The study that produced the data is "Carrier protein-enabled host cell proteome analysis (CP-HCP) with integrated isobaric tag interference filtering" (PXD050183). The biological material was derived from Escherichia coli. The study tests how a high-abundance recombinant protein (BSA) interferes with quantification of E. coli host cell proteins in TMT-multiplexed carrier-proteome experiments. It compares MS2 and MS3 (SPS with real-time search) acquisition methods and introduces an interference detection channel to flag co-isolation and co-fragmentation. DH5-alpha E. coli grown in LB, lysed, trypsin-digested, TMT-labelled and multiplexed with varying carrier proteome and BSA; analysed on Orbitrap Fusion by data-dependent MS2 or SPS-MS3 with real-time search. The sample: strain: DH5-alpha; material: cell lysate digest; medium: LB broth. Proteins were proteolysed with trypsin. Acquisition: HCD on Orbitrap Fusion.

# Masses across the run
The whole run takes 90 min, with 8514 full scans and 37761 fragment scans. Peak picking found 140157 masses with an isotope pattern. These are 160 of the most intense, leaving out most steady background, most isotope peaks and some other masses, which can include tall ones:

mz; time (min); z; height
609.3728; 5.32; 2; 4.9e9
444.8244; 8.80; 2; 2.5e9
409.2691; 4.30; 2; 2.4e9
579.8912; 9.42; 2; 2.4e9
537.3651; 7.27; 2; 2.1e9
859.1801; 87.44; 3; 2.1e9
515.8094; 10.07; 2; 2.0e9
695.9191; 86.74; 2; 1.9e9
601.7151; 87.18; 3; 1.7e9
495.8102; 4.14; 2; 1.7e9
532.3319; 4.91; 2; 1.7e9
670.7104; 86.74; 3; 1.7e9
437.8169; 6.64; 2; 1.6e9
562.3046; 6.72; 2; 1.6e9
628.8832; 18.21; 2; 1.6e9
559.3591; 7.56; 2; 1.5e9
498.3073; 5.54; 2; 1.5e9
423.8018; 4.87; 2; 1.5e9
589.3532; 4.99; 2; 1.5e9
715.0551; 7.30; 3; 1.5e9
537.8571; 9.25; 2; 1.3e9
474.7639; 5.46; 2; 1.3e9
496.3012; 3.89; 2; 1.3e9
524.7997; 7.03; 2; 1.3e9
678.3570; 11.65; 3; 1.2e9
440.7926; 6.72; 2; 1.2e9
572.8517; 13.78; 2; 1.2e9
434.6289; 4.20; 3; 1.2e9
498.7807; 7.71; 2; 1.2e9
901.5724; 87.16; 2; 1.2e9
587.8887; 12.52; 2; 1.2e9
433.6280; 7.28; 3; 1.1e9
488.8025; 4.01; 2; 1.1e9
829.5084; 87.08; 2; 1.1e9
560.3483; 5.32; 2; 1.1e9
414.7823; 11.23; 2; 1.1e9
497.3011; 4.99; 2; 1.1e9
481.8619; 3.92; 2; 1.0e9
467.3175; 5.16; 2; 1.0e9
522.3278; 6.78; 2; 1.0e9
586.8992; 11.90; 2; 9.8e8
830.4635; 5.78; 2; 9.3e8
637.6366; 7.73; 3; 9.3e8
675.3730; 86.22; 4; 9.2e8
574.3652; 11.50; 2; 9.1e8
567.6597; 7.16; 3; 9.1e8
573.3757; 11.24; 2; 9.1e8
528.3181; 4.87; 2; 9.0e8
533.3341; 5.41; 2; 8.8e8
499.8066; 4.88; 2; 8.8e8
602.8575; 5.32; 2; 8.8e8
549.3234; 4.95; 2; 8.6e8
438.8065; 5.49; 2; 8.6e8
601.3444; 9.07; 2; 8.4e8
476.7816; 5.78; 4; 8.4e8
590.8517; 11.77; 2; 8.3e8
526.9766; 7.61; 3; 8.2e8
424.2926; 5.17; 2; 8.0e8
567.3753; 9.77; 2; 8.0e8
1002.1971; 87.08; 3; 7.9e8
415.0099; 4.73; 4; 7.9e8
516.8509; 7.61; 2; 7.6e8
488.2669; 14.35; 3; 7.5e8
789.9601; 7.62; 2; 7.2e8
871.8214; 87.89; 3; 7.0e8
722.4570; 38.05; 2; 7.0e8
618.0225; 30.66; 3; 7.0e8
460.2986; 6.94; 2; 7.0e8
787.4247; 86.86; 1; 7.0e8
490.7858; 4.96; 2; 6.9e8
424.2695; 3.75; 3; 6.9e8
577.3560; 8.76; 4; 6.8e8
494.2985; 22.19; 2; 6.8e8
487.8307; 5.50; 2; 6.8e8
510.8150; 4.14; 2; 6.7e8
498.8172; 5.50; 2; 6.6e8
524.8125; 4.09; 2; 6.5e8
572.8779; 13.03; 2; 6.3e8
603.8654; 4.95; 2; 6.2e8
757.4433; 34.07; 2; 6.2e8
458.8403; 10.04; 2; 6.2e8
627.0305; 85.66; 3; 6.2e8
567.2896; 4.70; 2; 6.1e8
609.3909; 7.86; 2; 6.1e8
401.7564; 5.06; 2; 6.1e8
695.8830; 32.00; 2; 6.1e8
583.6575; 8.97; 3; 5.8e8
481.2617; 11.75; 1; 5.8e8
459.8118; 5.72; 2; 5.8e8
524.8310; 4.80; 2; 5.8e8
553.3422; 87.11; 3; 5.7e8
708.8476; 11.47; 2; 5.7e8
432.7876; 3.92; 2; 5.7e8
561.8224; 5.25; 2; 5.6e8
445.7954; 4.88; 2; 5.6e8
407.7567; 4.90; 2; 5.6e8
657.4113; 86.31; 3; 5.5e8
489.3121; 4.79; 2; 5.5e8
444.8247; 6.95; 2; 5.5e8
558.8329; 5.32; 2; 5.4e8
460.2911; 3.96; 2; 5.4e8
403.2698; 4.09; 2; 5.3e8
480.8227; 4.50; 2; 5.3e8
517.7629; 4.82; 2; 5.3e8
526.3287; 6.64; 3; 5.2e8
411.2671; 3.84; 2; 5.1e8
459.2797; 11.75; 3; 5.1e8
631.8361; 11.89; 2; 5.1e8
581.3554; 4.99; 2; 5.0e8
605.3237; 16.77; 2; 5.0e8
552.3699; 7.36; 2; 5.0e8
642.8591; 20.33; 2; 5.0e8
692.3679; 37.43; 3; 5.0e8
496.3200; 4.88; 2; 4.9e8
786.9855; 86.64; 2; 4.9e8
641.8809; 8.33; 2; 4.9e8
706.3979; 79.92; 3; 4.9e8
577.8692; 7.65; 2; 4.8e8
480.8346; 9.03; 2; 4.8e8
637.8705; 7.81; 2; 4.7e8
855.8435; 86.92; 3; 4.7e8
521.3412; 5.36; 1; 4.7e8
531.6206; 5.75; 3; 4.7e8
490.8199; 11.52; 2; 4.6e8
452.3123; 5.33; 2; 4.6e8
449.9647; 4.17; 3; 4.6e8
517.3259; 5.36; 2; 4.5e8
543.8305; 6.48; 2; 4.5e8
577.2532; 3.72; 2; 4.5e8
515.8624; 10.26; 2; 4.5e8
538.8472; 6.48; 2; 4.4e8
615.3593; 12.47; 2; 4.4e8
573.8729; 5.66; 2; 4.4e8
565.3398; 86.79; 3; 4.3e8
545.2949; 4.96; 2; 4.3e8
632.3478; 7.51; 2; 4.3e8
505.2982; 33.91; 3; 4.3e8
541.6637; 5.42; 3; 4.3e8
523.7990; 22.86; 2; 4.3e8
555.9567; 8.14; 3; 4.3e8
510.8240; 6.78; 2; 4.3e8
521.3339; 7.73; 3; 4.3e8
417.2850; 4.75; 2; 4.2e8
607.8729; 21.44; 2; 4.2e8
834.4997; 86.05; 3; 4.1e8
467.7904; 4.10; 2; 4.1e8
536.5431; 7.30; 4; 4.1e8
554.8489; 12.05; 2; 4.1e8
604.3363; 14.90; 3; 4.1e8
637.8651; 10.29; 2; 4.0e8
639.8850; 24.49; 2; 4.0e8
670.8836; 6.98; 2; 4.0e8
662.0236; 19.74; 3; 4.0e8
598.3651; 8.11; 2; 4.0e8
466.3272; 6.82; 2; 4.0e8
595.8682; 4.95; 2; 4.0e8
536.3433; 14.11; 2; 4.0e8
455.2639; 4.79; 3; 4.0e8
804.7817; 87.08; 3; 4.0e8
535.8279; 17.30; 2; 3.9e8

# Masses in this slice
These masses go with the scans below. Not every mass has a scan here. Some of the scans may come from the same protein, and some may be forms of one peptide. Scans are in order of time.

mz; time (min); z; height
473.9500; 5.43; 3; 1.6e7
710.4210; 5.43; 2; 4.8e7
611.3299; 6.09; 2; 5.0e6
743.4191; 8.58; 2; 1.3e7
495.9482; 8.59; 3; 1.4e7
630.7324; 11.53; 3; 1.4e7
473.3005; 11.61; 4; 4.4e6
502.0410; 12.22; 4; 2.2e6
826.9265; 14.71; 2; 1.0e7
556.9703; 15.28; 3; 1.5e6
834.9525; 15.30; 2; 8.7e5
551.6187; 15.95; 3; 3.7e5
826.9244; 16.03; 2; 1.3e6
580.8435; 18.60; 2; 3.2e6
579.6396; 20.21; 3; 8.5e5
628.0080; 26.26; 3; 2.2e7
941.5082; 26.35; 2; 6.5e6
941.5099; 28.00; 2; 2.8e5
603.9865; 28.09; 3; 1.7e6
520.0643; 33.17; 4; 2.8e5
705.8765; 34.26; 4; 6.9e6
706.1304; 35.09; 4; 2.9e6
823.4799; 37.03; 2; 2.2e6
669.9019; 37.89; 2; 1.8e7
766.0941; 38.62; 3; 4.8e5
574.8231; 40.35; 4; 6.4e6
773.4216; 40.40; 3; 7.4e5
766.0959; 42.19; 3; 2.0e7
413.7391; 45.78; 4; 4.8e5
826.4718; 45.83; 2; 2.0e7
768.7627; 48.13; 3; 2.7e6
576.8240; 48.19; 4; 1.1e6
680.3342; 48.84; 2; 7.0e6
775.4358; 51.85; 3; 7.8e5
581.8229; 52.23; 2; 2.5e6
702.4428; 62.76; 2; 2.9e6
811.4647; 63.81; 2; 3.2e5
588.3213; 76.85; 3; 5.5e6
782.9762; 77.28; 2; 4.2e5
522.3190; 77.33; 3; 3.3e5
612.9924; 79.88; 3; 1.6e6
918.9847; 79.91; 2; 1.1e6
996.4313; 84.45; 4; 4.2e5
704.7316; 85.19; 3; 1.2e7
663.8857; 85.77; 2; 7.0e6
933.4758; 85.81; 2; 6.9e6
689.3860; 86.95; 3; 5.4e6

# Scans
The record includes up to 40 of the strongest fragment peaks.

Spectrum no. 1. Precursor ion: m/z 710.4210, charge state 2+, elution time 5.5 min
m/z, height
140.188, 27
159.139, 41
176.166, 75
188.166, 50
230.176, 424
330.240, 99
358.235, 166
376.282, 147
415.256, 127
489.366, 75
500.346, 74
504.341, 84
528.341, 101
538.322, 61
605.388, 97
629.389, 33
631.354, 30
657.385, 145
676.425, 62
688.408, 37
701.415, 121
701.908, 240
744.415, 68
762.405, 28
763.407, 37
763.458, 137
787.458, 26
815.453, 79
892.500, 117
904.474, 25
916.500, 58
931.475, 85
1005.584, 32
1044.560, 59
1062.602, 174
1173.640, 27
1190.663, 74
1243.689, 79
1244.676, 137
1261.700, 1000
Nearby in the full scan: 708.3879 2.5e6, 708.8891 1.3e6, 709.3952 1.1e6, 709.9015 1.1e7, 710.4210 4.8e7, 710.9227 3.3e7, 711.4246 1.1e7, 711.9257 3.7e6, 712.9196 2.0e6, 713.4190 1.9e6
Ranking:
* (tmt)-QGIESATQK(tmt) [very strong, 99%]
Labelled peaks: 701.908 [precursor-NH3^2], 1062.602 [y8], 358.235 [b1], 376.282 [y1], 657.385 [b4], 763.458 [y5], 415.256 [b2], 701.415 [precursor-H2O^2], 892.500 [y6], 528.341 [b3], 330.240 [a1], 605.388 [y3], 504.341 [y2], 815.453 [b6], 500.346 [a3], 744.415 [b5], 676.425 [y4], 1044.560 [b8], 916.500 [b7], 629.389 [a4], 1005.584 [y7], 787.458 [a6]

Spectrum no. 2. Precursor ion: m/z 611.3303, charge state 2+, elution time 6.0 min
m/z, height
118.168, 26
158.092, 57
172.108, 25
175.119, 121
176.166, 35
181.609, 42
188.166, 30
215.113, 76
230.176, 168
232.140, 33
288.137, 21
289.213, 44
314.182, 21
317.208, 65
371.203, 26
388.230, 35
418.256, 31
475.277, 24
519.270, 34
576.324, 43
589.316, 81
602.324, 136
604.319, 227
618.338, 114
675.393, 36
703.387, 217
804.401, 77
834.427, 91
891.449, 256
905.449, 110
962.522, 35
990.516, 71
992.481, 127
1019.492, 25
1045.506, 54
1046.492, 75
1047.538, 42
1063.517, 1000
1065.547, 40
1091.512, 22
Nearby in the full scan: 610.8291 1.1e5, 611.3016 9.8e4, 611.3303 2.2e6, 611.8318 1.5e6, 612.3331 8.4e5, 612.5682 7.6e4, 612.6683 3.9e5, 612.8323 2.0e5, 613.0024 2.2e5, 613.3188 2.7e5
Ranking:
* (tmt)-STGEVMGVGR [very strong, 99%]
Labelled peaks: 891.449 [b7], 604.319 [b4], 703.387 [b5], 602.324 [precursor-H2O^2], 175.119 [y1], 618.338 [y6], 905.449 [y9], 834.427 [b6], 804.401 [y8], 215.113 [y2-NH3], 990.516 [b8], 317.208 [b1], 158.092 [y1-NH3], 576.324 [a4], 1047.538 [b9], 675.393 [a5], 388.230 [y4], 962.522 [a8], 519.270 [y5], 232.140 [y2], 418.256 [b2], 371.203 [y4-NH3], 475.277 [b3], 314.182 [y3-NH3], 288.137 [internal VMG]

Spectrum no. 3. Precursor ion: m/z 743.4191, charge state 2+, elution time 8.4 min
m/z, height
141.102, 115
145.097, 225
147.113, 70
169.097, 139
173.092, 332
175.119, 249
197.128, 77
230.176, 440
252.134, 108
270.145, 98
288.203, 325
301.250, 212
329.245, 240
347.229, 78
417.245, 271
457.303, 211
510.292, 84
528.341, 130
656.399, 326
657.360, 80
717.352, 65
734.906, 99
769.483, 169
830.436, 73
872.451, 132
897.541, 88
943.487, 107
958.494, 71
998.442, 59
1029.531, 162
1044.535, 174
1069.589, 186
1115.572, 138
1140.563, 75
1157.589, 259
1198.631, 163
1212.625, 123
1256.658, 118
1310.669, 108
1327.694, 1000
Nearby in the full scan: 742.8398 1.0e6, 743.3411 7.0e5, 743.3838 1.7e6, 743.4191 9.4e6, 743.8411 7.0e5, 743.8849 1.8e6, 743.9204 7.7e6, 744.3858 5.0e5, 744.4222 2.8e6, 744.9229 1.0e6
Ranking:
* (tmt)-VQAQIQGDEIR [very strong, 99%]
Labelled peaks: 656.399 [b4], 288.203 [y2], 417.245 [y3], 1157.589 [y10], 175.119 [y1], 329.245 [b1], 457.303 [b2], 1069.589 [b8], 769.483 [b5], 1198.631 [b9], 1029.531 [y9], 528.341 [b3], 734.906 [precursor-NH3^2], 897.541 [b6], 1140.563 [y10-NH3], 830.436 [y7], 958.494 [y8], 717.352 [y6]

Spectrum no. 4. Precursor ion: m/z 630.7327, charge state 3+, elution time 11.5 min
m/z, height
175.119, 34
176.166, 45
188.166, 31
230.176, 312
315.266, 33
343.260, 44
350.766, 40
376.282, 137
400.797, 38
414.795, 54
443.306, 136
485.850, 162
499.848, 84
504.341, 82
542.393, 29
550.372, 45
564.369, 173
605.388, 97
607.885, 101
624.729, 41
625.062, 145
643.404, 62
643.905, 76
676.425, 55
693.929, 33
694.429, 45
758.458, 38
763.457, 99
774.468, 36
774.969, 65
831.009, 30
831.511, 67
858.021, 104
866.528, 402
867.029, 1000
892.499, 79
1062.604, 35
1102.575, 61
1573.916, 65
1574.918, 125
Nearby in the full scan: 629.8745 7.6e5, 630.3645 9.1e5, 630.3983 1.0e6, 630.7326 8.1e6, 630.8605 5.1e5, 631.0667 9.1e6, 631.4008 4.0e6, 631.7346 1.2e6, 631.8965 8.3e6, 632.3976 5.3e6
Against scan 1, the neutral mass is about 470.35 Da heavier. The peaks in common include that scan's y1, y2, y3, y4, y5, y6 and y8.
Ranking:
* (tmt)-LK(tmt)QGIESATQK(tmt) [very strong, 99%]
Labelled peaks: 564.369 [b6^2], 625.062 [precursor-NH3^3], 376.282 [y1], 443.306 [b4^2], 607.885 [b7^2], 763.457 [y5], 605.388 [y3], 499.848 [b5^2], 504.341 [y2], 892.499 [y6], 643.905 [b8^2+i], 774.969 [y10^2+i], 643.404 [b8^2], 676.425 [y4], 414.795 [b3^2], 694.429 [b9^2+i], 343.260 [b1], 624.729 [precursor-H2O^3], 350.766 [b2^2], 774.468 [y10^2], 1062.604 [y8], 315.266 [a1], 693.929 [b9^2]

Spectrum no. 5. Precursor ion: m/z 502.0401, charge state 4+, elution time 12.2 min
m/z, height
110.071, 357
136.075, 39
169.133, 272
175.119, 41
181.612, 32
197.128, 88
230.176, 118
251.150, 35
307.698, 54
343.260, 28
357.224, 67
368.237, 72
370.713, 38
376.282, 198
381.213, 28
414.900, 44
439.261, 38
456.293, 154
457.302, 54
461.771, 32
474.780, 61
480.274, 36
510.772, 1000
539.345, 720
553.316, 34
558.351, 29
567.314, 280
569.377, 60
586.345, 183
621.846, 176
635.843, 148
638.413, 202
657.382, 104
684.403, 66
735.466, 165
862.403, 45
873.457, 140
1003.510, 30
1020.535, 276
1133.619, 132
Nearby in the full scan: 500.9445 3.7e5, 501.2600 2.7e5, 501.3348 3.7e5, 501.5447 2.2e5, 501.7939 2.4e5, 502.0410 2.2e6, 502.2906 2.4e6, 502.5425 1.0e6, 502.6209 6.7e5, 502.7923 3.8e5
Ranking:
* (tmt)-LRDQYDLHPVYK(tmt) [very strong, 99%]
Labelled peaks: 510.772 [b6^2], 539.345 [y2], 110.071 [imm(H)], 567.314 [b7^2], 1020.535 [b6], 169.133 [internal PV-CO], 638.413 [y3], 376.282 [y1], 735.466 [y4], 635.843 [b8^2], 1133.619 [b7], 197.128 [internal PV], 368.237 [y4^2], 307.698 [b3^2], 136.075 [imm(Y)], 251.150 [internal LH], 1003.510 [b6-NH3], 343.260 [b1]

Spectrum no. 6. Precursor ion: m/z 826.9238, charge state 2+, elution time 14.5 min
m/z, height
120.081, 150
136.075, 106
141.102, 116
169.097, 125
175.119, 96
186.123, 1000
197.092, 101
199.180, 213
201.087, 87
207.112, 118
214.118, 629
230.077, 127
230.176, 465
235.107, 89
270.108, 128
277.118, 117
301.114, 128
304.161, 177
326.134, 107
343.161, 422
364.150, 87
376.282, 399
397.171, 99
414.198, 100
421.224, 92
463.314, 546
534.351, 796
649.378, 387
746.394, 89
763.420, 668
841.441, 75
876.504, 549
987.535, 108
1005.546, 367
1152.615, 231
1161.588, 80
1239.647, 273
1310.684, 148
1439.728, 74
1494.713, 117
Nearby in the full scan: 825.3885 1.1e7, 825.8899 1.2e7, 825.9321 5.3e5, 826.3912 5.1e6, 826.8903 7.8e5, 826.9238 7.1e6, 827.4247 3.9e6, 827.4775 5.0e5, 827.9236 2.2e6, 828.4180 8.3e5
Ranking:
* NVEASFELNDASK(tmt) [very strong, 99%]
Labelled peaks: 186.123 [a2], 534.351 [y3], 763.420 [y5], 214.118 [b2], 876.504 [y6], 463.314 [y2], 343.161 [b3], 376.282 [y1], 649.378 [y4], 1005.546 [y7], 1239.647 [y9], 1152.615 [y8], 120.081 [imm(F)], 1310.684 [y10], 301.114 [internal NDA], 230.077 [internal ND], 207.112 [internal SF-CO], 277.118 [internal FE], 987.535 [y7-H2O], 326.134 [b3-NH3], 197.092 [b2-NH3], 414.198 [b4], 397.171 [b4-NH3], 235.107 [internal SF], 746.394 [y5-NH3], 364.150 [internal SFE], 201.087 [internal EA], 1439.728 [y11]

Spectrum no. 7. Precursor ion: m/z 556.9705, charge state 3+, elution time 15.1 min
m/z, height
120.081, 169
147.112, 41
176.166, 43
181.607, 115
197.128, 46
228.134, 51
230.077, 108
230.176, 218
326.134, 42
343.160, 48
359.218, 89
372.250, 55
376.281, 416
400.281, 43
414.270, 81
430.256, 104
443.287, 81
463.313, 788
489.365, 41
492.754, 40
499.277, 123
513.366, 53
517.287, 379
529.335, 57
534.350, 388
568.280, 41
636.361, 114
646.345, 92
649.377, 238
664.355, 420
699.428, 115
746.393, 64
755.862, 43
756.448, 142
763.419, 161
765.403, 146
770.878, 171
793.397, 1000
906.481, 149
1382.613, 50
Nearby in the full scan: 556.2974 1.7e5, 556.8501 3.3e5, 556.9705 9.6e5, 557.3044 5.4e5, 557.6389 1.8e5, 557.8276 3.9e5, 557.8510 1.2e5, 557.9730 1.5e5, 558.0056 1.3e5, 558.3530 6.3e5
Against scan 6, the neutral mass is about 16.06 Da heavier. The peaks in common include that scan's y1, y2, y3, y4 and y5. Moved by the same mass: that scan's b3 to 359.218 (b1 here), b4 to 430.256 (b2 here).
Ranking:
* (tmt)-EASFELNDASK(tmt) [very strong, 99%]
Labelled peaks: 793.397 [b5], 463.313 [y2], 664.355 [b4], 376.281 [y1], 534.350 [y3], 517.287 [b3], 649.377 [y4], 120.081 [imm(F)], 763.419 [y5], 906.481 [b6], 765.403 [a5], 499.277 [b3-H2O], 636.361 [a4], 430.256 [b2], 646.345 [b4-H2O], 359.218 [b1], 746.393 [y5-NH3]

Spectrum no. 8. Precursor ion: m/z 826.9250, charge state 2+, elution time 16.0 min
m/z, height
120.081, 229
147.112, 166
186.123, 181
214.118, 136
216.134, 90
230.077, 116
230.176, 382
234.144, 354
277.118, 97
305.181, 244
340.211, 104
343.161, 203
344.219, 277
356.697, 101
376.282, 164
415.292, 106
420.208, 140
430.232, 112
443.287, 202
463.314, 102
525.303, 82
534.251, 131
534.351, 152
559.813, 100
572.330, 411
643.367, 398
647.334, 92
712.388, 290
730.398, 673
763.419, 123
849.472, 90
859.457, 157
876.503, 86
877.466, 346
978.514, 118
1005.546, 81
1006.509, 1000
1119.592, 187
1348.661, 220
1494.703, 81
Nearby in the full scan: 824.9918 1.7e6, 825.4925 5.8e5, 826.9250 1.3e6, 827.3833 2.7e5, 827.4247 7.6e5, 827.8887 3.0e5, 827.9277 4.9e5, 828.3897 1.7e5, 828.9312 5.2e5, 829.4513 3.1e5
The same precursor as scan 6, but 2 min later. Recurring here: that scan's b2, b3, y1, y2, y3, y5, y6 and y7.
Ranking:
* NVEASFELNDASK(tmt) [very strong, 99%]
Labelled peaks: 120.081 [imm(F)], 343.161 [b3], 186.123 [a2], 376.282 [y1], 859.457 [y6-NH3], 534.351 [y3], 214.118 [b2], 763.419 [y5], 430.232 [y6-NH3^2], 463.314 [y2], 647.334 [y10-NH3^2], 876.503 [y6], 1005.546 [y7]

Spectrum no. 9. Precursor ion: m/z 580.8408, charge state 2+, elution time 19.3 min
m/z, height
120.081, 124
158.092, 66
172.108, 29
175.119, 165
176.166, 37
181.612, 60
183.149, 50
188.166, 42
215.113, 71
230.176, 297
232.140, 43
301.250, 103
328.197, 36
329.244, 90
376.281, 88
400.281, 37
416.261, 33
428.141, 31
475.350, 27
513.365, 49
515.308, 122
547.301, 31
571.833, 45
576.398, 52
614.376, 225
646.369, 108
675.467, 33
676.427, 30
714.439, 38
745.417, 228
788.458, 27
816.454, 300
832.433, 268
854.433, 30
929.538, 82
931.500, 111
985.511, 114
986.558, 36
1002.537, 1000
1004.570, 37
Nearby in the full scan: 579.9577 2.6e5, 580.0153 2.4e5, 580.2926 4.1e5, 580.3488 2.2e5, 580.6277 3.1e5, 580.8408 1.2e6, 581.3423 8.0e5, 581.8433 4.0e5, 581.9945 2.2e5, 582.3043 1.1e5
Ranking:
* (tmt)-VGEVMAIGR [very strong, 99%]
Labelled peaks: 816.454 [b6], 832.433 [y8], 745.417 [b5], 614.376 [b4], 175.119 [y1], 515.308 [b3], 646.369 [y6], 301.250 [a1], 329.244 [b1], 929.538 [b7], 215.113 [y2-NH3], 158.092 [y1-NH3], 571.833 [precursor-H2O^2], 232.140 [y2], 986.558 [b8], 328.197 [y3-NH3], 416.261 [y4], 547.301 [y5], 788.458 [a6]

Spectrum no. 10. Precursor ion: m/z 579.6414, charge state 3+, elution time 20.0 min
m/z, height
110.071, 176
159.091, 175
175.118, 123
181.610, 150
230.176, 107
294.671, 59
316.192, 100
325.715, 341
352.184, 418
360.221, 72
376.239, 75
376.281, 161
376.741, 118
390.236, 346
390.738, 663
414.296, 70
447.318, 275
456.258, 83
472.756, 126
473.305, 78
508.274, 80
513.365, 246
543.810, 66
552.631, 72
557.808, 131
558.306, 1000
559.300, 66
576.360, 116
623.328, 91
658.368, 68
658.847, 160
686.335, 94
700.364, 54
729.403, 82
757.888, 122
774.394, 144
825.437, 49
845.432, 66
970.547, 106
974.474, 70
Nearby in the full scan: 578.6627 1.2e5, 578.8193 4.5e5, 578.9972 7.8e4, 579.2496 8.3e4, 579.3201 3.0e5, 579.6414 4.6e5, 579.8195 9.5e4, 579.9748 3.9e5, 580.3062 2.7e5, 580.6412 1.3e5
Ranking:
* (tmt)-SRDDLQAVMAM(ox)VR [very strong, 98%]
Labelled peaks: 558.306 [precursor-CH4SO^3], 352.184 [b4^2], 658.847 [b10^2], 557.808 [b8^2], 472.756 [b6^2], 175.118 [y1], 686.335 [b4-NH3], 623.328 [b9^2], 508.274 [b7^2], 473.305 [b2], 658.368 [y6-CH4SO], 559.300 [y5-CH4SO], 294.671 [b3^2]

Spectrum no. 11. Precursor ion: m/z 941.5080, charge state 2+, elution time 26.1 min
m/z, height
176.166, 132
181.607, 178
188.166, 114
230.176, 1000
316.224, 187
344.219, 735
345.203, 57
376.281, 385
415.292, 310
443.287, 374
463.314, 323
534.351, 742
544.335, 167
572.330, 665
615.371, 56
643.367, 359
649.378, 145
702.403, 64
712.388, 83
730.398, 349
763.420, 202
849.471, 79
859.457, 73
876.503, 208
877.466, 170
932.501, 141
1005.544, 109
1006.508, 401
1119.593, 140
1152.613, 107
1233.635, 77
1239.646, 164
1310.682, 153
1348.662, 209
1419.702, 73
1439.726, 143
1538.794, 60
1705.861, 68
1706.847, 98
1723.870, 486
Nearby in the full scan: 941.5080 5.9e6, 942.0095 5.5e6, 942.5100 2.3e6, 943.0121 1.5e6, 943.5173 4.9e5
Relative to scan 8, this peptide measures about 229.17 Da heavier. Recurring here: scan 8's y1, y2, y3, y5, y6 and y7. Moved by the same mass: that scan's b2 to 443.287, b3 to 572.330.
Ranking:
* (tmt)-NVEASFELNDASK(tmt) [very strong, 99%]
Labelled peaks: 534.351 [y3], 344.219 [b1], 572.330 [b3], 1006.508 [b7], 376.281 [y1], 443.287 [b2], 643.367 [b4], 730.398 [b5], 463.314 [y2], 415.292 [a2], 1348.662 [b10], 876.503 [y6], 763.420 [y5], 316.224 [a1], 877.466 [b6], 544.335 [a3], 1239.646 [y9], 1310.682 [y10], 649.378 [y4], 1439.726 [y11], 932.501 [precursor-H2O^2], 1119.593 [b8], 1005.544 [y7], 1152.613 [y8], 712.388 [b5-H2O], 849.471 [a6], 1233.635 [b9], 1419.702 [b11], 859.457 [b6-H2O], 702.403 [a5], 1538.794 [y12], 615.371 [a4]

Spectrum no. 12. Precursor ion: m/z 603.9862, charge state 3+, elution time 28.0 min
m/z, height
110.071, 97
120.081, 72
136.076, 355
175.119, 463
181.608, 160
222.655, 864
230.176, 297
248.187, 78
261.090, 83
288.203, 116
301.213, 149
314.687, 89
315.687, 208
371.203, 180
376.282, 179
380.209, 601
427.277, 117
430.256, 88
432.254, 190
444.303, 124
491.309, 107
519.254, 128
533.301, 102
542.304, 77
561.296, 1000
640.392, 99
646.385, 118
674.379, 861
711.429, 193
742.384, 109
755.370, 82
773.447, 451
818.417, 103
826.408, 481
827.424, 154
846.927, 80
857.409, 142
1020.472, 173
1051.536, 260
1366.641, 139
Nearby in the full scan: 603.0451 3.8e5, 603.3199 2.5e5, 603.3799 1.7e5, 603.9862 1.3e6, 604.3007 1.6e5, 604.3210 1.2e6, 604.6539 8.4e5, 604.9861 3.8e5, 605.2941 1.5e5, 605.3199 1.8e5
Ranking:
* (tmt)-AMEIVYDEADLRR [very strong, 99%]
Labelled peaks: 561.296 [b3], 222.655 [y3^2], 674.379 [b4], 380.209 [y6^2], 175.119 [y1], 773.447 [b5], 136.076 [imm(Y)], 1051.536 [b7], 315.687 [y5^2], 432.254 [b2], 371.203 [y6-H2O^2], 1020.472 [y8-NH3], 857.409 [y7-NH3], 1366.641 [b10], 519.254 [y8^2], 444.303 [y3], 427.277 [y3-NH3], 742.384 [y6-NH3], 818.417 [b12^2], 533.301 [a3], 261.090 [internal ME], 755.370 [y12^2], 542.304 [y4-NH3]

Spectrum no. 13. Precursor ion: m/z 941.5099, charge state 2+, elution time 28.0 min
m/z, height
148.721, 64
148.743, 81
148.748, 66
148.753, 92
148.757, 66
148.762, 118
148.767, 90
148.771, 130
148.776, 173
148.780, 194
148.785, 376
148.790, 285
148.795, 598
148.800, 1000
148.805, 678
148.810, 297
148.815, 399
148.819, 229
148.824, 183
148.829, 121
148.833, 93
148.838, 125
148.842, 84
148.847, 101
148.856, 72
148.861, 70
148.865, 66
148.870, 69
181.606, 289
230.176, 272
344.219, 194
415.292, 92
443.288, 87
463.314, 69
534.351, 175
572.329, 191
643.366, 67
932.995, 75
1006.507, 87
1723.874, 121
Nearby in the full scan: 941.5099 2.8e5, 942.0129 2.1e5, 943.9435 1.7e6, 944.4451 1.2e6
The same precursor as scan 11, but 2 min later. The peaks in common include scan 11's b1, b2, b3, b4, b7, y2 and y3.
Ranking:
* (tmt)-NVEASFELNDASK(tmt) [strong, 90%]
Labelled peaks: 344.219 [b1], 572.329 [b3], 534.351 [y3], 415.292 [a2], 443.288 [b2], 1006.507 [b7], 932.995 [precursor-NH3^2], 463.314 [y2], 643.366 [b4]

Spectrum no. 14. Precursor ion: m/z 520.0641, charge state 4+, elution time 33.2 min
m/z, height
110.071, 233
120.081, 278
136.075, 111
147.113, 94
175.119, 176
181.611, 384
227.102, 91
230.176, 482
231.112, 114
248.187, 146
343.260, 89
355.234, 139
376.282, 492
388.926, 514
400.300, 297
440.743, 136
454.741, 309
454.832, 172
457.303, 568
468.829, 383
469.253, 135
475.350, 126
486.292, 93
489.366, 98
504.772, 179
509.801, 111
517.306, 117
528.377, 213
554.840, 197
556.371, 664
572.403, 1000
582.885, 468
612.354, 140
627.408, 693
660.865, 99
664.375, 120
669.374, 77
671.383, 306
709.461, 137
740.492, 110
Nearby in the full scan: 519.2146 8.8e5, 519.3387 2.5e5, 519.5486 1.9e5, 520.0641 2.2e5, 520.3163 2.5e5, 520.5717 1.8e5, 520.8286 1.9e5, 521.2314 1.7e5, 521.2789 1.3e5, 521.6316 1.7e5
Ranking:
* (tmt)-K(tmt)IVHIDIEPTQIGR [weak, 50%]
Labelled peaks: 388.926 [b6^3], 582.885 [b6^2], 468.829 [b4^2], 671.383 [y6], 400.300 [b3^2], 110.071 [imm(H)], 175.119 [y1]

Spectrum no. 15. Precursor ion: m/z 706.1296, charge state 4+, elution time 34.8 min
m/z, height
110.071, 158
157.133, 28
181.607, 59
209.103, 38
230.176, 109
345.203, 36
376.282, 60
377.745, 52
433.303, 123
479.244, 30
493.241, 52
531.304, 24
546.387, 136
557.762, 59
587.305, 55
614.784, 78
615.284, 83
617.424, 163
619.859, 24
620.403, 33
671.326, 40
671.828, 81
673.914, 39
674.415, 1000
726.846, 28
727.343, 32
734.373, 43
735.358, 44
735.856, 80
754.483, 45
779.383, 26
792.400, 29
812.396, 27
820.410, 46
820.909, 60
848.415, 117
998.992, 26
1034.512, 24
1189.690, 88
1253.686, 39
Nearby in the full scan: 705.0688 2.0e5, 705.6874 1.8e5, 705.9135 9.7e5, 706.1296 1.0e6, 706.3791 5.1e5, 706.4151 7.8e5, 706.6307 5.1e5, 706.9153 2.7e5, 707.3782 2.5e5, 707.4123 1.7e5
Ranking:
* (tmt)-NNEFNHENLQLGINEAHALGK(tmt) isolated at M+1 [weak, 50%]
* (tmt)-NNEFNHENLQ(deam)LGINEAHALGK(tmt) [very weak, 20%]
* (tmt)-NNEFNHEN(deam)LQLGINEAHALGK(tmt) [very weak, 10%]
* (tmt)-NNEFNHENLQLGIN(deam)EAHALGK(tmt) [very weak, 5%]
Labelled peaks (top candidate): 617.424 [y4], 110.071 [imm(H)], 546.387 [y3], 433.303 [y2], 848.415 [b5], 615.284 [b8^2+i], 671.828 [b9^2+i], 735.856 [b10^2+i], 614.784 [b8^2], 820.909 [b12^2+i], 376.282 [y1], 557.762 [b7^2], 587.305 [b3], 377.745 [y5^2], 493.241 [b6^2], 820.410 [b12^2], 754.483 [y5], 735.358 [b10^2], 734.373 [b4], 671.326 [b9^2], 727.343 [b10-NH3^2+i], 726.846 [b10-NH3^2], 619.859 [y10^2]

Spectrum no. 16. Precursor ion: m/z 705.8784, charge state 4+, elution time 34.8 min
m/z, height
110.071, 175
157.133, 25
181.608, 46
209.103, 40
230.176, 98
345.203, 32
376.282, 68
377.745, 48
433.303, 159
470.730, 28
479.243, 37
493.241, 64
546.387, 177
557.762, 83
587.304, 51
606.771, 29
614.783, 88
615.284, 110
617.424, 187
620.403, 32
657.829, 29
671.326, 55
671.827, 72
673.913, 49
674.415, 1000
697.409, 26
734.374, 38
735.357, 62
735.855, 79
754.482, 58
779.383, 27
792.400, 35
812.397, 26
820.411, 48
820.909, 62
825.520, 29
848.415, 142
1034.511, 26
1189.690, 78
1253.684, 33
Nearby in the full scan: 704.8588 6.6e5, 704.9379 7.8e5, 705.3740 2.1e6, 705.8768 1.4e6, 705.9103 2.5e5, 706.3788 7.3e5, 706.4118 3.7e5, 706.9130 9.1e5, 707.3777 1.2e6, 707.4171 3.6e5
Ranking:
* (tmt)-NNEFNHENLQLGINEAHALGK(tmt) [very strong, 99%]
Labelled peaks: 617.424 [y4], 546.387 [y3], 110.071 [imm(H)], 433.303 [y2], 848.415 [b5], 615.284 [b8^2+i], 614.783 [b8^2], 557.762 [b7^2], 735.855 [b10^2+i], 671.827 [b9^2+i], 376.282 [y1], 493.241 [b6^2], 735.357 [b10^2], 820.909 [b12^2+i], 754.482 [y5], 671.326 [b9^2], 587.304 [b3], 377.745 [y5^2], 820.411 [b12^2], 209.103 [internal AH], 734.374 [b4], 825.520 [y6]

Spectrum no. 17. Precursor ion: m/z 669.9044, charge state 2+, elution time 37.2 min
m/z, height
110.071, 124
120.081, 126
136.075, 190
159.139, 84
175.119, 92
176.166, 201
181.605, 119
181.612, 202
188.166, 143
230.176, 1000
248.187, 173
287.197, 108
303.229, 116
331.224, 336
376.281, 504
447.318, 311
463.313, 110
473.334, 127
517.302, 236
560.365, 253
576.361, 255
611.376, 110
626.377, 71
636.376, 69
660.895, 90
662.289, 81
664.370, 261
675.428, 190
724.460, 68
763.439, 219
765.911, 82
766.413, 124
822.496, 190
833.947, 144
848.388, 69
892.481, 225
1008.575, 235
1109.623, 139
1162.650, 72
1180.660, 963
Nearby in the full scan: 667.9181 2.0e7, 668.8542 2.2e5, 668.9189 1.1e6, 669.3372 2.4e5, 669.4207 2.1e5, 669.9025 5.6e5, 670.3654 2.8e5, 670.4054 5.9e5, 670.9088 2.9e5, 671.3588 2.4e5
Ranking:
* (tmt)-TWFVEAK(tmt) [very strong, 99%]
Labelled peaks: 376.281 [y1], 331.224 [b1], 447.318 [y2], 664.370 [b3], 576.361 [y3], 517.302 [b2], 1008.575 [y6], 892.481 [b5], 763.439 [b4], 822.496 [y5], 675.428 [y4], 120.081 [imm(F)], 303.229 [a1], 660.895 [precursor-H2O^2], 636.376 [a3]

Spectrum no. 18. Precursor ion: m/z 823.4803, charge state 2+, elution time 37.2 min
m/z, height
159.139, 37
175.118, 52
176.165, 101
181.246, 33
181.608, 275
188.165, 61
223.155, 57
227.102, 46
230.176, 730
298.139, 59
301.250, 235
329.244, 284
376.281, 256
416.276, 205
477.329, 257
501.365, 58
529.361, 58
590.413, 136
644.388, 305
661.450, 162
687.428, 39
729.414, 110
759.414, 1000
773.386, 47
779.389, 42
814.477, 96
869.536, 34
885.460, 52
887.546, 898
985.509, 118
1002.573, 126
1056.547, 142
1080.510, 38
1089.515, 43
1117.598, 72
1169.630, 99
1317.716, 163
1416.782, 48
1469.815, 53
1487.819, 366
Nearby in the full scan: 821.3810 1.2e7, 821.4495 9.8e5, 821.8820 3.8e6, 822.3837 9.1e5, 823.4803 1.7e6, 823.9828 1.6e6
Ranking:
* (tmt)-VSLDDPEALTK(tmt) [very strong, 99%]
Labelled peaks: 759.414 [b5], 887.546 [y6], 644.388 [b4], 329.244 [b1], 477.329 [y2], 376.281 [y1], 301.250 [a1], 416.276 [b2], 1317.716 [y10], 661.450 [y4], 1056.547 [b8], 590.413 [y3], 1002.573 [y7], 985.509 [b7], 1169.630 [b9], 814.477 [precursor-H2O^2], 1117.598 [y8], 529.361 [b3], 501.365 [a3], 869.536 [y6-H2O]

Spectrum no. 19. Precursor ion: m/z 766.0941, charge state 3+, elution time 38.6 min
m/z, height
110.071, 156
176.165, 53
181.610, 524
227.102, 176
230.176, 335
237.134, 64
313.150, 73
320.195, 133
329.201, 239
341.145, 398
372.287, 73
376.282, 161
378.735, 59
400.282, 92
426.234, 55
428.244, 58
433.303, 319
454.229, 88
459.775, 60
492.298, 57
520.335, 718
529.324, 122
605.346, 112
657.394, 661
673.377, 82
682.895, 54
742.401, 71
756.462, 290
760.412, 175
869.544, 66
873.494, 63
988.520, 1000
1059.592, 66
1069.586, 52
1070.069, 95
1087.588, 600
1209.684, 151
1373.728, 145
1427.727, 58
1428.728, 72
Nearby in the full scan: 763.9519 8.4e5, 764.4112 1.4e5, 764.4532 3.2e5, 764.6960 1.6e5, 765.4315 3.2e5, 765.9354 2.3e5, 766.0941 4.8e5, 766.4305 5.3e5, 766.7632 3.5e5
Ranking:
* (tmt)-GIEGSSLDVPENIVHSGK(tmt) [very strong, 99%]
Labelled peaks: 988.520 [b8], 520.335 [y3], 657.394 [y4], 1087.588 [b9], 341.145 [internal PEN], 433.303 [y2], 756.462 [y5], 329.201 [y4^2], 227.102 [internal PE], 760.412 [b6], 376.282 [y1], 110.071 [imm(H)], 1209.684 [y9], 320.195 [y4-H2O^2], 529.324 [b3], 605.346 [y9^2], 400.282 [b2], 673.377 [b5], 372.287 [a2], 1428.728 [b12+i], 742.401 [b6-H2O], 1059.592 [a9], 869.544 [y6], 237.134 [internal VH], 873.494 [b7], 378.735 [y5^2], 1427.727 [b12], 492.298 [y7^2], 1069.586 [b9-H2O]

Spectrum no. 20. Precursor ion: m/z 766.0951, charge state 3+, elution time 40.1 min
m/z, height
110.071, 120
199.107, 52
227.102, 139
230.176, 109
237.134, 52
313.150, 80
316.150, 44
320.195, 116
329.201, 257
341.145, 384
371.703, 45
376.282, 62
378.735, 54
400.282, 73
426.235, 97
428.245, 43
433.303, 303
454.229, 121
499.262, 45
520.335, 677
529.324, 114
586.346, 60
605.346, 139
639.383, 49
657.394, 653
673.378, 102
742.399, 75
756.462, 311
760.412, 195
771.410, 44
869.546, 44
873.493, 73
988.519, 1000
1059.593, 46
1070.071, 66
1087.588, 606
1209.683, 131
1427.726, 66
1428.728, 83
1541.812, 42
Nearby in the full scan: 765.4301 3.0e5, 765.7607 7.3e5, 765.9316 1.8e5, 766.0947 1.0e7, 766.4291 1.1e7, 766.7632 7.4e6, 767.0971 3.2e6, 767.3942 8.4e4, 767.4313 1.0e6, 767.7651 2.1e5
Same precursor as scan 19, but 2 min later. Recurring here: scan 19's y3, y4, y4^2, y5, y5^2, y6, y9 and y9^2.
Ranking:
* (tmt)-GIEGSSLDVPENIVHSGK(tmt) [very strong, 99%]
Labelled peaks: 988.519 [b8], 520.335 [y3], 657.394 [y4], 1087.588 [b9], 756.462 [y5], 433.303 [y2], 329.201 [y4^2], 760.412 [b6], 605.346 [y9^2], 227.102 [internal PE], 1209.683 [y9], 110.071 [imm(H)], 320.195 [y4-H2O^2], 529.324 [b3], 673.378 [b5], 1428.728 [b12+i], 742.399 [b6-H2O], 873.493 [b7], 400.282 [b2], 1427.726 [b12], 376.282 [y1], 586.346 [b4], 378.735 [y5^2], 199.107 [internal PE-CO], 237.134 [internal VH], 639.383 [y4-H2O], 1059.593 [a9], 869.546 [y6]

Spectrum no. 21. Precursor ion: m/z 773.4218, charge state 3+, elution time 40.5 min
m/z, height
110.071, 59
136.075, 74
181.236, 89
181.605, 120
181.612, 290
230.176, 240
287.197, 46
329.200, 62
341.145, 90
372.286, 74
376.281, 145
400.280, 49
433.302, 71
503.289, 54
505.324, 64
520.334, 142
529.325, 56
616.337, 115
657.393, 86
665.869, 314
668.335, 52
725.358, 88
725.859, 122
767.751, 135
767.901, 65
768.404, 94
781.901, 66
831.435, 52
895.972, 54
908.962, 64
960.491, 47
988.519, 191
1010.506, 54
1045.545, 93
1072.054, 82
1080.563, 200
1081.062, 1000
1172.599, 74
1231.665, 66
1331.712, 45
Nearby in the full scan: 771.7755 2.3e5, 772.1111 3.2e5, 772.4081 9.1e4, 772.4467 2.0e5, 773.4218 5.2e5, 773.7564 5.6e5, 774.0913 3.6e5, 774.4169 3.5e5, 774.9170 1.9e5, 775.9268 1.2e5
Compared with scan 20, this peptide measures about 21.98 Da heavier. Recurring here: that scan's b2, b3, b8, y1, y2, y3, y4 and y4^2. Moved by the same mass, divided by the ion's charge: that scan's y9 to 1231.665, y9^2 to 616.337.
Ranking:
* (tmt)-GIEGSSLDVPENIVHSGK(tmt) with a sodium ion in place of a proton (+21.982 Da) (unlocalised) [strong, 90%]
Labelled peaks: 665.869 [y10^2], 988.519 [b8], 376.281 [y1], 520.334 [y3], 767.751 [precursor-NH3^3], 616.337 [y9^2], 657.393 [y4], 372.286 [a2], 433.302 [y2], 1231.665 [y9], 329.200 [y4^2], 110.071 [imm(H)], 529.325 [b3], 400.280 [b2], 287.197 [b1]

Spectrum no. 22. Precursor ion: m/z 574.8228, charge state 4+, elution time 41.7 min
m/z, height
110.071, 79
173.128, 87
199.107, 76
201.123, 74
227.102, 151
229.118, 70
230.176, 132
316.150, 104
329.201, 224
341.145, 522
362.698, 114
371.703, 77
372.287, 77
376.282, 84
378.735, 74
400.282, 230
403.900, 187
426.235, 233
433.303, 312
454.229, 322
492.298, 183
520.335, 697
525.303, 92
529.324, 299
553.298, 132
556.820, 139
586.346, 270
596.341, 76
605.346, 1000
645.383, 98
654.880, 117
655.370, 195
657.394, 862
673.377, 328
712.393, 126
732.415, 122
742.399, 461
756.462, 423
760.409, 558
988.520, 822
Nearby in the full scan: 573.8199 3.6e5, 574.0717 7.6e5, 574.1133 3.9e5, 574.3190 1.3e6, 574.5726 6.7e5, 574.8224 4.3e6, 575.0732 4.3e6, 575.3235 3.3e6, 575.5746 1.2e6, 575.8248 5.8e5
Same neutral mass as scan 20, at another charge, but 2 min later. The peaks in common include that scan's y1, y2, y3, y4, y4^2, y5, y5^2 and y9^2.
Ranking:
* (tmt)-GIEGSSLDVPENIVHSGK(tmt) [very strong, 99%]
Labelled peaks: 605.346 [y9^2], 657.394 [y4], 988.520 [b8], 520.335 [y3], 760.409 [b6], 341.145 [internal PEN], 742.399 [b6-H2O], 756.462 [y5], 673.377 [b5], 433.303 [y2], 529.324 [b3], 586.346 [b4], 400.282 [b2], 329.201 [y4^2], 655.370 [b5-H2O], 403.900 [y9^3], 492.298 [y7^2], 227.102 [internal PE], 556.820 [y8^2], 712.393 [y11^2], 732.415 [a6], 654.880 [y10^2], 316.150 [internal SLD], 645.383 [a5], 173.128 [internal SL-CO], 376.282 [y1], 110.071 [imm(H)], 372.287 [a2], 596.341 [y9-H2O^2], 199.107 [internal PE-CO], 378.735 [y5^2], 201.123 [internal SL], 229.118 [internal LD]

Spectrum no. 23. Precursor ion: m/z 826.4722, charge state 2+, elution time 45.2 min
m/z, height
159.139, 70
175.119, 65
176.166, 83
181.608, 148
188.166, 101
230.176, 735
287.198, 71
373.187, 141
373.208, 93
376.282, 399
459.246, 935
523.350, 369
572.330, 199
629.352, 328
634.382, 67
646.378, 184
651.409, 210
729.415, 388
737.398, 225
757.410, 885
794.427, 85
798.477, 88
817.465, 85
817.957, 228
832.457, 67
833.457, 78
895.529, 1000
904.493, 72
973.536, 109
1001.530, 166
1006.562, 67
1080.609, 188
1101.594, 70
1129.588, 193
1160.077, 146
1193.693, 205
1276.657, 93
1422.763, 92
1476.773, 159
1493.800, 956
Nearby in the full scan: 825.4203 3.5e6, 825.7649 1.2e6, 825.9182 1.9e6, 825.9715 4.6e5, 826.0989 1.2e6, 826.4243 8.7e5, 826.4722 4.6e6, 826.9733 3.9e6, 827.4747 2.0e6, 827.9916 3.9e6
Ranking:
* (tmt)-GGDLGQPFQFK(tmt) [very strong, 99%]
Labelled peaks: 895.529 [y5], 459.246 [b3], 757.410 [b6], 376.282 [y1], 729.415 [a6], 523.350 [y2], 629.352 [b5], 817.957 [precursor-NH3^2], 651.409 [y3], 1193.693 [y8], 572.330 [b4], 1129.588 [b9], 1080.609 [y7], 1001.530 [b8], 373.187 [internal QPF], 973.536 [a8], 1276.657 [b10], 798.477 [y4], 817.465 [precursor-H2O^2], 287.198 [b1], 1101.594 [a9], 634.382 [y3-NH3], 1006.562 [y6-NH3]

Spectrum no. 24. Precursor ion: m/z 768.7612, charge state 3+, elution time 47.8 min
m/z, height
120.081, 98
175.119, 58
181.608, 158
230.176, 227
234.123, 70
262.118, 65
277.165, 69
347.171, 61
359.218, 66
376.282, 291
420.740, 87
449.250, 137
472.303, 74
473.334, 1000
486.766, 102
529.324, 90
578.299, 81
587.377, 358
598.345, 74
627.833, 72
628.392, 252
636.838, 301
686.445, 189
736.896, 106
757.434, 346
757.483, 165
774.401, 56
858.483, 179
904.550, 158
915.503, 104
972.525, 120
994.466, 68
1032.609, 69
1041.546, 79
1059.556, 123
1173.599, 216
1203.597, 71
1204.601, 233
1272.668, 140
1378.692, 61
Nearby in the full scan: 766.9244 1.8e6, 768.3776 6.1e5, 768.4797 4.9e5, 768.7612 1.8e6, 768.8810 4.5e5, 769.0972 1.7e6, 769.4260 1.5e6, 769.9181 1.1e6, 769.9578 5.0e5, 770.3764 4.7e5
Ranking:
* (tmt)-EIGVETGGSNVQFAVNPK(tmt) [very strong, 99%]
Labelled peaks: 473.334 [y2], 587.377 [y3], 757.434 [b5], 376.282 [y1], 628.392 [b4], 1173.599 [b10], 686.445 [y4], 858.483 [b6], 757.483 [y5], 904.550 [y6], 1272.668 [b11], 1059.556 [b9], 972.525 [b8], 915.503 [b7], 120.081 [imm(F)], 529.324 [b3], 1041.546 [b9-H2O], 472.303 [b2], 1032.609 [y7], 359.218 [b1], 347.171 [internal QFA]

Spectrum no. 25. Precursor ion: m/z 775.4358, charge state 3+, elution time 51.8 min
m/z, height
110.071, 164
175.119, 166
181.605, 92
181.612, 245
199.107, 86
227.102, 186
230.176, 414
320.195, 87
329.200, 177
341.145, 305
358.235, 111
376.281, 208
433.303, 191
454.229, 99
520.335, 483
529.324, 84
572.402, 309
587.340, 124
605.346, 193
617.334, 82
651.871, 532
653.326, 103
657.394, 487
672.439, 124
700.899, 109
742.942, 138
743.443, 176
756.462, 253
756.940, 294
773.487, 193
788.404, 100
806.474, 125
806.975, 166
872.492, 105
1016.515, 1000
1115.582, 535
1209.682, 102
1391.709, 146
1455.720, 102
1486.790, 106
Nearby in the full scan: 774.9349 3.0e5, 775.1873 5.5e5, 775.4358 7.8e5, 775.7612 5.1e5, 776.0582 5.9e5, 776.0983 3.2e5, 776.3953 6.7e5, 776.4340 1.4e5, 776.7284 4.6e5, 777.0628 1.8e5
Ranking:
* (tmt)-GIEGSS(fo)LDVPENIVHSGK(tmt) [weak, 45%]
* (tmt)-GIEGS(fo)SLDVPENIVHSGK(tmt) [weak, 45%]
The site of the modification is ambiguous.
Labelled peaks (top candidate): 1016.515 [b8], 1115.582 [b9], 657.394 [y4], 520.335 [y3], 341.145 [internal PEN], 756.462 [y5], 376.281 [y1], 605.346 [y9^2], 433.303 [y2], 227.102 [internal PE], 329.200 [y4^2], 110.071 [imm(H)], 1209.682 [y9], 1455.720 [b12], 788.404 [b6], 320.195 [y4-H2O^2], 199.107 [internal PE-CO], 529.324 [b3]

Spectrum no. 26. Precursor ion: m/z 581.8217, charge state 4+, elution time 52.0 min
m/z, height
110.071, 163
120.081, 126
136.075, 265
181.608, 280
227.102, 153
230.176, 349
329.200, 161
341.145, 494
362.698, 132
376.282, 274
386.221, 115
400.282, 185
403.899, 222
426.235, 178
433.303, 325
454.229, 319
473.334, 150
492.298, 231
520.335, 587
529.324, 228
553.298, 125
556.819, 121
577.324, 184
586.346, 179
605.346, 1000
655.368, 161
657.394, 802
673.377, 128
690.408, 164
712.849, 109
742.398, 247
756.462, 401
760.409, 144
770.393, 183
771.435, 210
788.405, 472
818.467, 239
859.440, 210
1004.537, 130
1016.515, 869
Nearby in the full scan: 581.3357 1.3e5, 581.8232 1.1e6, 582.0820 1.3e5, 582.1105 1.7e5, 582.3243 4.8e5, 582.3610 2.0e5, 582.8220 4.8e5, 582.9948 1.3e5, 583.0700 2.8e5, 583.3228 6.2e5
Relative to scan 20, this peptide measures about 27.99 Da heavier. Shared peaks include that scan's b5, y1, y2, y3, y4, y4^2, y5 and y9^2. Moved by the same mass: that scan's b6 to 788.405, b8 to 1016.515.
Ranking:
* (tmt)-GIEGSS(fo)LDVPENIVHSGK(tmt) [strong, 85%]
Labelled peaks: 605.346 [y9^2], 1016.515 [b8], 657.394 [y4], 520.335 [y3], 788.405 [b6], 756.462 [y5], 433.303 [y2], 376.282 [y1], 492.298 [y7^2], 529.324 [b3], 403.899 [y9^3], 400.282 [b2], 577.324 [precursor-H2O^4], 770.393 [b6-H2O], 586.346 [b4], 110.071 [imm(H)], 329.200 [y4^2], 655.368 [b5-H2O], 227.102 [internal PE], 760.409 [a6], 673.377 [b5], 556.819 [y8^2]

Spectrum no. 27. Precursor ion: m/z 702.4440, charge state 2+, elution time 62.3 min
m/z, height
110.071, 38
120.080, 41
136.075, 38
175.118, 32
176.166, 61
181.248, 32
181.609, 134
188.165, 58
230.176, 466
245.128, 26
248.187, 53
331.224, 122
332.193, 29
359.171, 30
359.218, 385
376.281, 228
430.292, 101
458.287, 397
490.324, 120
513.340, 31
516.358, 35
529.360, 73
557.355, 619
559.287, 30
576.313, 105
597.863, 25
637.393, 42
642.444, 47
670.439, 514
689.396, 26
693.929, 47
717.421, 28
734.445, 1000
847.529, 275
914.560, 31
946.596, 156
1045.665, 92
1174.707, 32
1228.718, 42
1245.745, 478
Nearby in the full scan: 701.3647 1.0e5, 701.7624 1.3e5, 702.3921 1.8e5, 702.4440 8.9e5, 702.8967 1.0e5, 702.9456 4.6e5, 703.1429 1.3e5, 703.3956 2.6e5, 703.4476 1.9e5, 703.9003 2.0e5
Ranking:
* (tmt)-EVVLPFNK(tmt) [very strong, 99%]
Labelled peaks: 734.445 [y4], 557.355 [b3], 670.439 [b4], 458.287 [b2], 359.218 [b1], 847.529 [y5], 376.281 [y1], 946.596 [y6], 331.224 [a1], 490.324 [y2], 430.292 [a2], 1045.665 [y7], 529.360 [a3], 693.929 [precursor-NH3^2], 642.444 [a4], 637.393 [y3], 120.080 [imm(F)], 914.560 [b6], 717.421 [y4-NH3], 245.128 [internal PF]

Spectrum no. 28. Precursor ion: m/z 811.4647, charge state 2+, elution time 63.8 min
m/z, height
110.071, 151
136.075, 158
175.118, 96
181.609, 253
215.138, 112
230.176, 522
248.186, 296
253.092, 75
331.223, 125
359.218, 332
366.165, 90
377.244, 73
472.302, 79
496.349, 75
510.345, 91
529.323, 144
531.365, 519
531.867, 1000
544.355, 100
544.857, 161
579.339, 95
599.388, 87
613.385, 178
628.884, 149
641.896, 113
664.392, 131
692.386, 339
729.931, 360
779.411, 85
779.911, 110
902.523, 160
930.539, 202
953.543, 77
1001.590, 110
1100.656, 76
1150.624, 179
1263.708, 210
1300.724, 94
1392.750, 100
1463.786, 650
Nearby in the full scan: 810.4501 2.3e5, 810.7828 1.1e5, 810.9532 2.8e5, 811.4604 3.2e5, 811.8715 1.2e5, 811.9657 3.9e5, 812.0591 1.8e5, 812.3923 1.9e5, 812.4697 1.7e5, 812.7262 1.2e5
Ranking:
* (tmt)-EIGYPLVVRPSY [very strong, 99%]
Labelled peaks: 692.386 [b4], 359.218 [b1], 1263.708 [y11], 930.539 [y8], 1150.624 [y10], 902.523 [b6], 136.075 [imm(Y)], 628.884 [b9^2], 529.323 [b3], 664.392 [a4], 331.223 [a1], 1001.590 [b7], 366.165 [y3], 472.302 [b2], 1100.656 [b8]

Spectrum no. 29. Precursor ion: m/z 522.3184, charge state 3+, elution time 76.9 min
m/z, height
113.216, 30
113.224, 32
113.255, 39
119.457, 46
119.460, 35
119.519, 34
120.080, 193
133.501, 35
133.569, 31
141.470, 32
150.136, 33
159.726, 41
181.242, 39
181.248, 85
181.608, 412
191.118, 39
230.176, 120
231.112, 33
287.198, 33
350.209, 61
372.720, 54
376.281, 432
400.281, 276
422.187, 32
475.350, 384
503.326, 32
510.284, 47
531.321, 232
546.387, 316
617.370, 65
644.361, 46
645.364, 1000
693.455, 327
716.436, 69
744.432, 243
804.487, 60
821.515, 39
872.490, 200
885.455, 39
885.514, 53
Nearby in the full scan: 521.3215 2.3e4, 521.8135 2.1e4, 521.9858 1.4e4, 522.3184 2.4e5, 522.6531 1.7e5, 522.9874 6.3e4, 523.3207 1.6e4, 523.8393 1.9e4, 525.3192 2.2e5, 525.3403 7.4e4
Ranking:
* (tmt)-GLMNVQFAVK(tmt) [very strong, 99%]
Labelled peaks: 645.364 [b4], 376.281 [y1], 475.350 [y2], 693.455 [y4], 546.387 [y3], 400.281 [b2], 744.432 [b5], 531.321 [b3], 872.490 [b6], 120.080 [imm(F)], 716.436 [a5], 617.370 [a4], 804.487 [y5-NH3], 821.515 [y5], 287.198 [b1], 503.326 [a3]

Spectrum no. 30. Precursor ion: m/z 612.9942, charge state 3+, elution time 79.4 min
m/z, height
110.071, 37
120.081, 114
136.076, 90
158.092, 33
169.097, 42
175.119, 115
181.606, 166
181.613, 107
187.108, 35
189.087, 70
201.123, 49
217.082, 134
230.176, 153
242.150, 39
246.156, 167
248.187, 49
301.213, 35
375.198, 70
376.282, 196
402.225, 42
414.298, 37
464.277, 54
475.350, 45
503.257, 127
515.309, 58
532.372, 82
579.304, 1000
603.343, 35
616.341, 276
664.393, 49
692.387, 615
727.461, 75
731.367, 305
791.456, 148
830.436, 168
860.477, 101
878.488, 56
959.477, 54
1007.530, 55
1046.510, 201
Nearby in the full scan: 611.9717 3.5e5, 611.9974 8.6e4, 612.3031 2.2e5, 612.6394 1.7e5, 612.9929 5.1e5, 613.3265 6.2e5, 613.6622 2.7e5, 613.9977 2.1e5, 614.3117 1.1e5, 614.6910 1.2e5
Ranking:
* (tmt)-SFDIVSEVDLQEAR [very strong, 99%]
Labelled peaks: 692.387 [b4], 731.367 [y6], 616.341 [y5], 1046.510 [y9], 830.436 [y7], 246.156 [y2], 791.456 [b5], 217.082 [internal SE], 503.257 [y4], 175.119 [y1], 120.081 [imm(F)], 860.477 [b6-H2O], 375.198 [y3], 189.087 [internal SE-CO], 878.488 [b6], 1007.530 [b7], 959.477 [y8], 169.097 [internal VS-H2O], 242.150 [internal LQ], 187.108 [internal VS], 158.092 [y1-NH3]

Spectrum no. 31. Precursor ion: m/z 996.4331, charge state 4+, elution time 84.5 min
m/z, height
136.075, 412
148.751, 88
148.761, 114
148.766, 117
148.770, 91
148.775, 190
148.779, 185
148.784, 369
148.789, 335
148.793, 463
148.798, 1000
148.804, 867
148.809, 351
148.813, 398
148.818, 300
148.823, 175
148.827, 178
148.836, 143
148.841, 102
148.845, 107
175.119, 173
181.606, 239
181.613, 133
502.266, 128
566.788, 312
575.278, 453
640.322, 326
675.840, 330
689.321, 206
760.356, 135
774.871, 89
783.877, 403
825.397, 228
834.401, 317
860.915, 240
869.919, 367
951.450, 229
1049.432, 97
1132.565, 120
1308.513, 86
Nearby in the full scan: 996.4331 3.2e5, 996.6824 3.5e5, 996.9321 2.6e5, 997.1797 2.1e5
Ranking:
* (tmt)-RVDTC(cam)AAEFATDTAYMYSTYEEEC(cam)EANPSTDR [strong, 90%]
Labelled peaks: 575.278 [y5], 136.075 [imm(Y)], 783.877 [b12^2], 869.919 [b14^2], 675.840 [b10^2], 640.322 [b9^2], 834.401 [b13^2], 566.788 [b8^2], 860.915 [b14-H2O^2], 951.450 [b15^2], 825.397 [b13-H2O^2], 689.321 [y6], 175.119 [y1], 760.356 [y7], 502.266 [b7^2], 1132.565 [b8], 1049.432 [y9], 774.871 [b12-H2O^2], 1308.513 [y22-NH3^2]

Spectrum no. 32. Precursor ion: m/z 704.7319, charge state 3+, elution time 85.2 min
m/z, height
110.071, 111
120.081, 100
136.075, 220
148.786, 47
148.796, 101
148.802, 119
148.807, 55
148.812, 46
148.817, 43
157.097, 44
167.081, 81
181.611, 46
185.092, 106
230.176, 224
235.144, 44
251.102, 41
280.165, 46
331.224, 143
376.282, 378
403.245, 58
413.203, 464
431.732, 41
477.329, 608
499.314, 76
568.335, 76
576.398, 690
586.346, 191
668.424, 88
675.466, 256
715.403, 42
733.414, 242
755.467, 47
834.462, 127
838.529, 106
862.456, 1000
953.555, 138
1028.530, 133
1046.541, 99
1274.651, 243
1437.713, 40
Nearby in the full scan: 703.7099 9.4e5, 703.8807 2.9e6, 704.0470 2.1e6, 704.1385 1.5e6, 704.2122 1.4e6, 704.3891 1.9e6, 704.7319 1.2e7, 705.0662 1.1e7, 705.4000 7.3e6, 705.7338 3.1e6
Ranking:
* (tmt)-TPASFEPSIDYVVTK(tmt) [very strong, 99%]
Labelled peaks: 862.456 [b6], 576.398 [y3], 477.329 [y2], 376.282 [y1], 675.466 [y4], 1274.651 [b10], 733.414 [b5], 136.075 [imm(Y)], 586.346 [b4], 331.224 [b1], 953.555 [y6], 1028.530 [b8-H2O], 834.462 [y13-NH3^2], 185.092 [internal PS], 838.529 [y5], 120.081 [imm(F)], 1046.541 [b8], 167.081 [internal PS-H2O], 568.335 [b4-H2O], 499.314 [b3], 157.097 [internal PS-CO], 715.403 [b5-H2O], 1437.713 [b11]

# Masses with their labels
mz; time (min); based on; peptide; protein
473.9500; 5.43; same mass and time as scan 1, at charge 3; (tmt)-QGIESATQK(tmt); yajQ
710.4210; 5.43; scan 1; (tmt)-QGIESATQK(tmt); yajQ
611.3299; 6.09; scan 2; (tmt)-STGEVMGVGR; carB
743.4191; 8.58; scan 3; (tmt)-VQAQIQGDEIR; yajQ
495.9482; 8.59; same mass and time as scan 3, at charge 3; (tmt)-VQAQIQGDEIR; yajQ
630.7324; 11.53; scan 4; (tmt)-LK(tmt)QGIESATQK(tmt); yajQ
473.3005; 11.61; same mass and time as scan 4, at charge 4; (tmt)-LK(tmt)QGIESATQK(tmt); yajQ
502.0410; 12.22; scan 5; (tmt)-LRDQYDLHPVYK(tmt); carB
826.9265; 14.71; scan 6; NVEASFELNDASK(tmt); yajQ
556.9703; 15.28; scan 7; (tmt)-EASFELNDASK(tmt); yajQ
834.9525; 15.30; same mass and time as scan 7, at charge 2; (tmt)-EASFELNDASK(tmt); yajQ
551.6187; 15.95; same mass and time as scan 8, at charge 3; NVEASFELNDASK(tmt); yajQ
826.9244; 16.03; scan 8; NVEASFELNDASK(tmt); yajQ
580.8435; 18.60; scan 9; (tmt)-VGEVMAIGR; carB
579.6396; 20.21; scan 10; (tmt)-SRDDLQAVMAM(ox)VR; yajQ
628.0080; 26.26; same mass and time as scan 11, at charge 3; (tmt)-NVEASFELNDASK(tmt); yajQ
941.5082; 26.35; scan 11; (tmt)-NVEASFELNDASK(tmt); yajQ
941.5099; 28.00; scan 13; (tmt)-NVEASFELNDASK(tmt); yajQ
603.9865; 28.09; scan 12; (tmt)-AMEIVYDEADLRR; carB
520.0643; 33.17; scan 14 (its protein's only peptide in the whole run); (tmt)-K(tmt)IVHIDIEPTQIGR (uncertain); gcl, if the peptide is right (rests on one peptide)
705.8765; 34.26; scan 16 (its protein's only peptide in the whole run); (tmt)-NNEFNHENLQLGINEAHALGK(tmt); trhP (rests on one peptide)
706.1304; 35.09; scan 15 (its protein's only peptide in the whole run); (tmt)-NNEFNHENLQLGINEAHALGK(tmt) isolated at M+1 (modification uncertain); trhP (rests on one peptide)
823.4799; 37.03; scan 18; (tmt)-VSLDDPEALTK(tmt); carB
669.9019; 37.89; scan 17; (tmt)-TWFVEAK(tmt); yajQ
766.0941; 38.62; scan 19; (tmt)-GIEGSSLDVPENIVHSGK(tmt); yajQ
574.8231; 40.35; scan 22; (tmt)-GIEGSSLDVPENIVHSGK(tmt); yajQ
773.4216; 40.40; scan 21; (tmt)-GIEGSSLDVPENIVHSGK(tmt) and a sodium ion in place of a proton (+21.982 Da), position not fixed by the fragments; yajQ
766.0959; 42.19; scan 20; (tmt)-GIEGSSLDVPENIVHSGK(tmt); yajQ
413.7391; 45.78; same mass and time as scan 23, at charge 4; (tmt)-GGDLGQPFQFK(tmt); yajQ
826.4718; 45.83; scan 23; (tmt)-GGDLGQPFQFK(tmt); yajQ
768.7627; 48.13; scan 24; (tmt)-EIGVETGGSNVQFAVNPK(tmt); carB
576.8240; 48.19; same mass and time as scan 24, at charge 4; (tmt)-EIGVETGGSNVQFAVNPK(tmt); carB
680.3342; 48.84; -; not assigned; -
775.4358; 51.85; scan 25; (tmt)-GIEGSS(fo)LDVPENIVHSGK(tmt) (site uncertain); yajQ
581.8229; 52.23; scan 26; (tmt)-GIEGSS(fo)LDVPENIVHSGK(tmt); yajQ
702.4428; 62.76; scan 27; (tmt)-EVVLPFNK(tmt); carB
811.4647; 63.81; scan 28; (tmt)-EIGYPLVVRPSY; carB
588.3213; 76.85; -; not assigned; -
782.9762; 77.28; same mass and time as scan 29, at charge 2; (tmt)-GLMNVQFAVK(tmt); carB
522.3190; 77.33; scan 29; (tmt)-GLMNVQFAVK(tmt); carB
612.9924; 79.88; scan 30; (tmt)-SFDIVSEVDLQEAR; yajQ
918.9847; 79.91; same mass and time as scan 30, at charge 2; (tmt)-SFDIVSEVDLQEAR; yajQ
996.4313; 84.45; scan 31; (tmt)-RVDTC(cam)AAEFATDTAYMYSTYEEEC(cam)EANPSTDR; carB
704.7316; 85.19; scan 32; (tmt)-TPASFEPSIDYVVTK(tmt); carB
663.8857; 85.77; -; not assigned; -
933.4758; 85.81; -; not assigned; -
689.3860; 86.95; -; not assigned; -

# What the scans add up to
- Scans 1, 3, 4, 6, 7, 8, 10, 11, 13, 17, 19, 20, 21, 22, 23, 25, 26 and 30: 10 peptides of Nucleotide-binding protein YajQ (yajQ, P0A8E9). These scans cover residues 3-16, 34-46, 73-108, 121-131 and 136-159 of its 163 residues.
- Scans 2, 5, 9, 12, 18, 24, 27, 28, 29, 31 and 32: 11 peptides of Carbamoyl phosphate synthase large chain (carB, P63737). These scans cover residues 274-291, 344-358, 381-389, 413-423, 516-559, 707-718, 724-736, 824-833, 892-899 and 913-922 of its 1073 residues.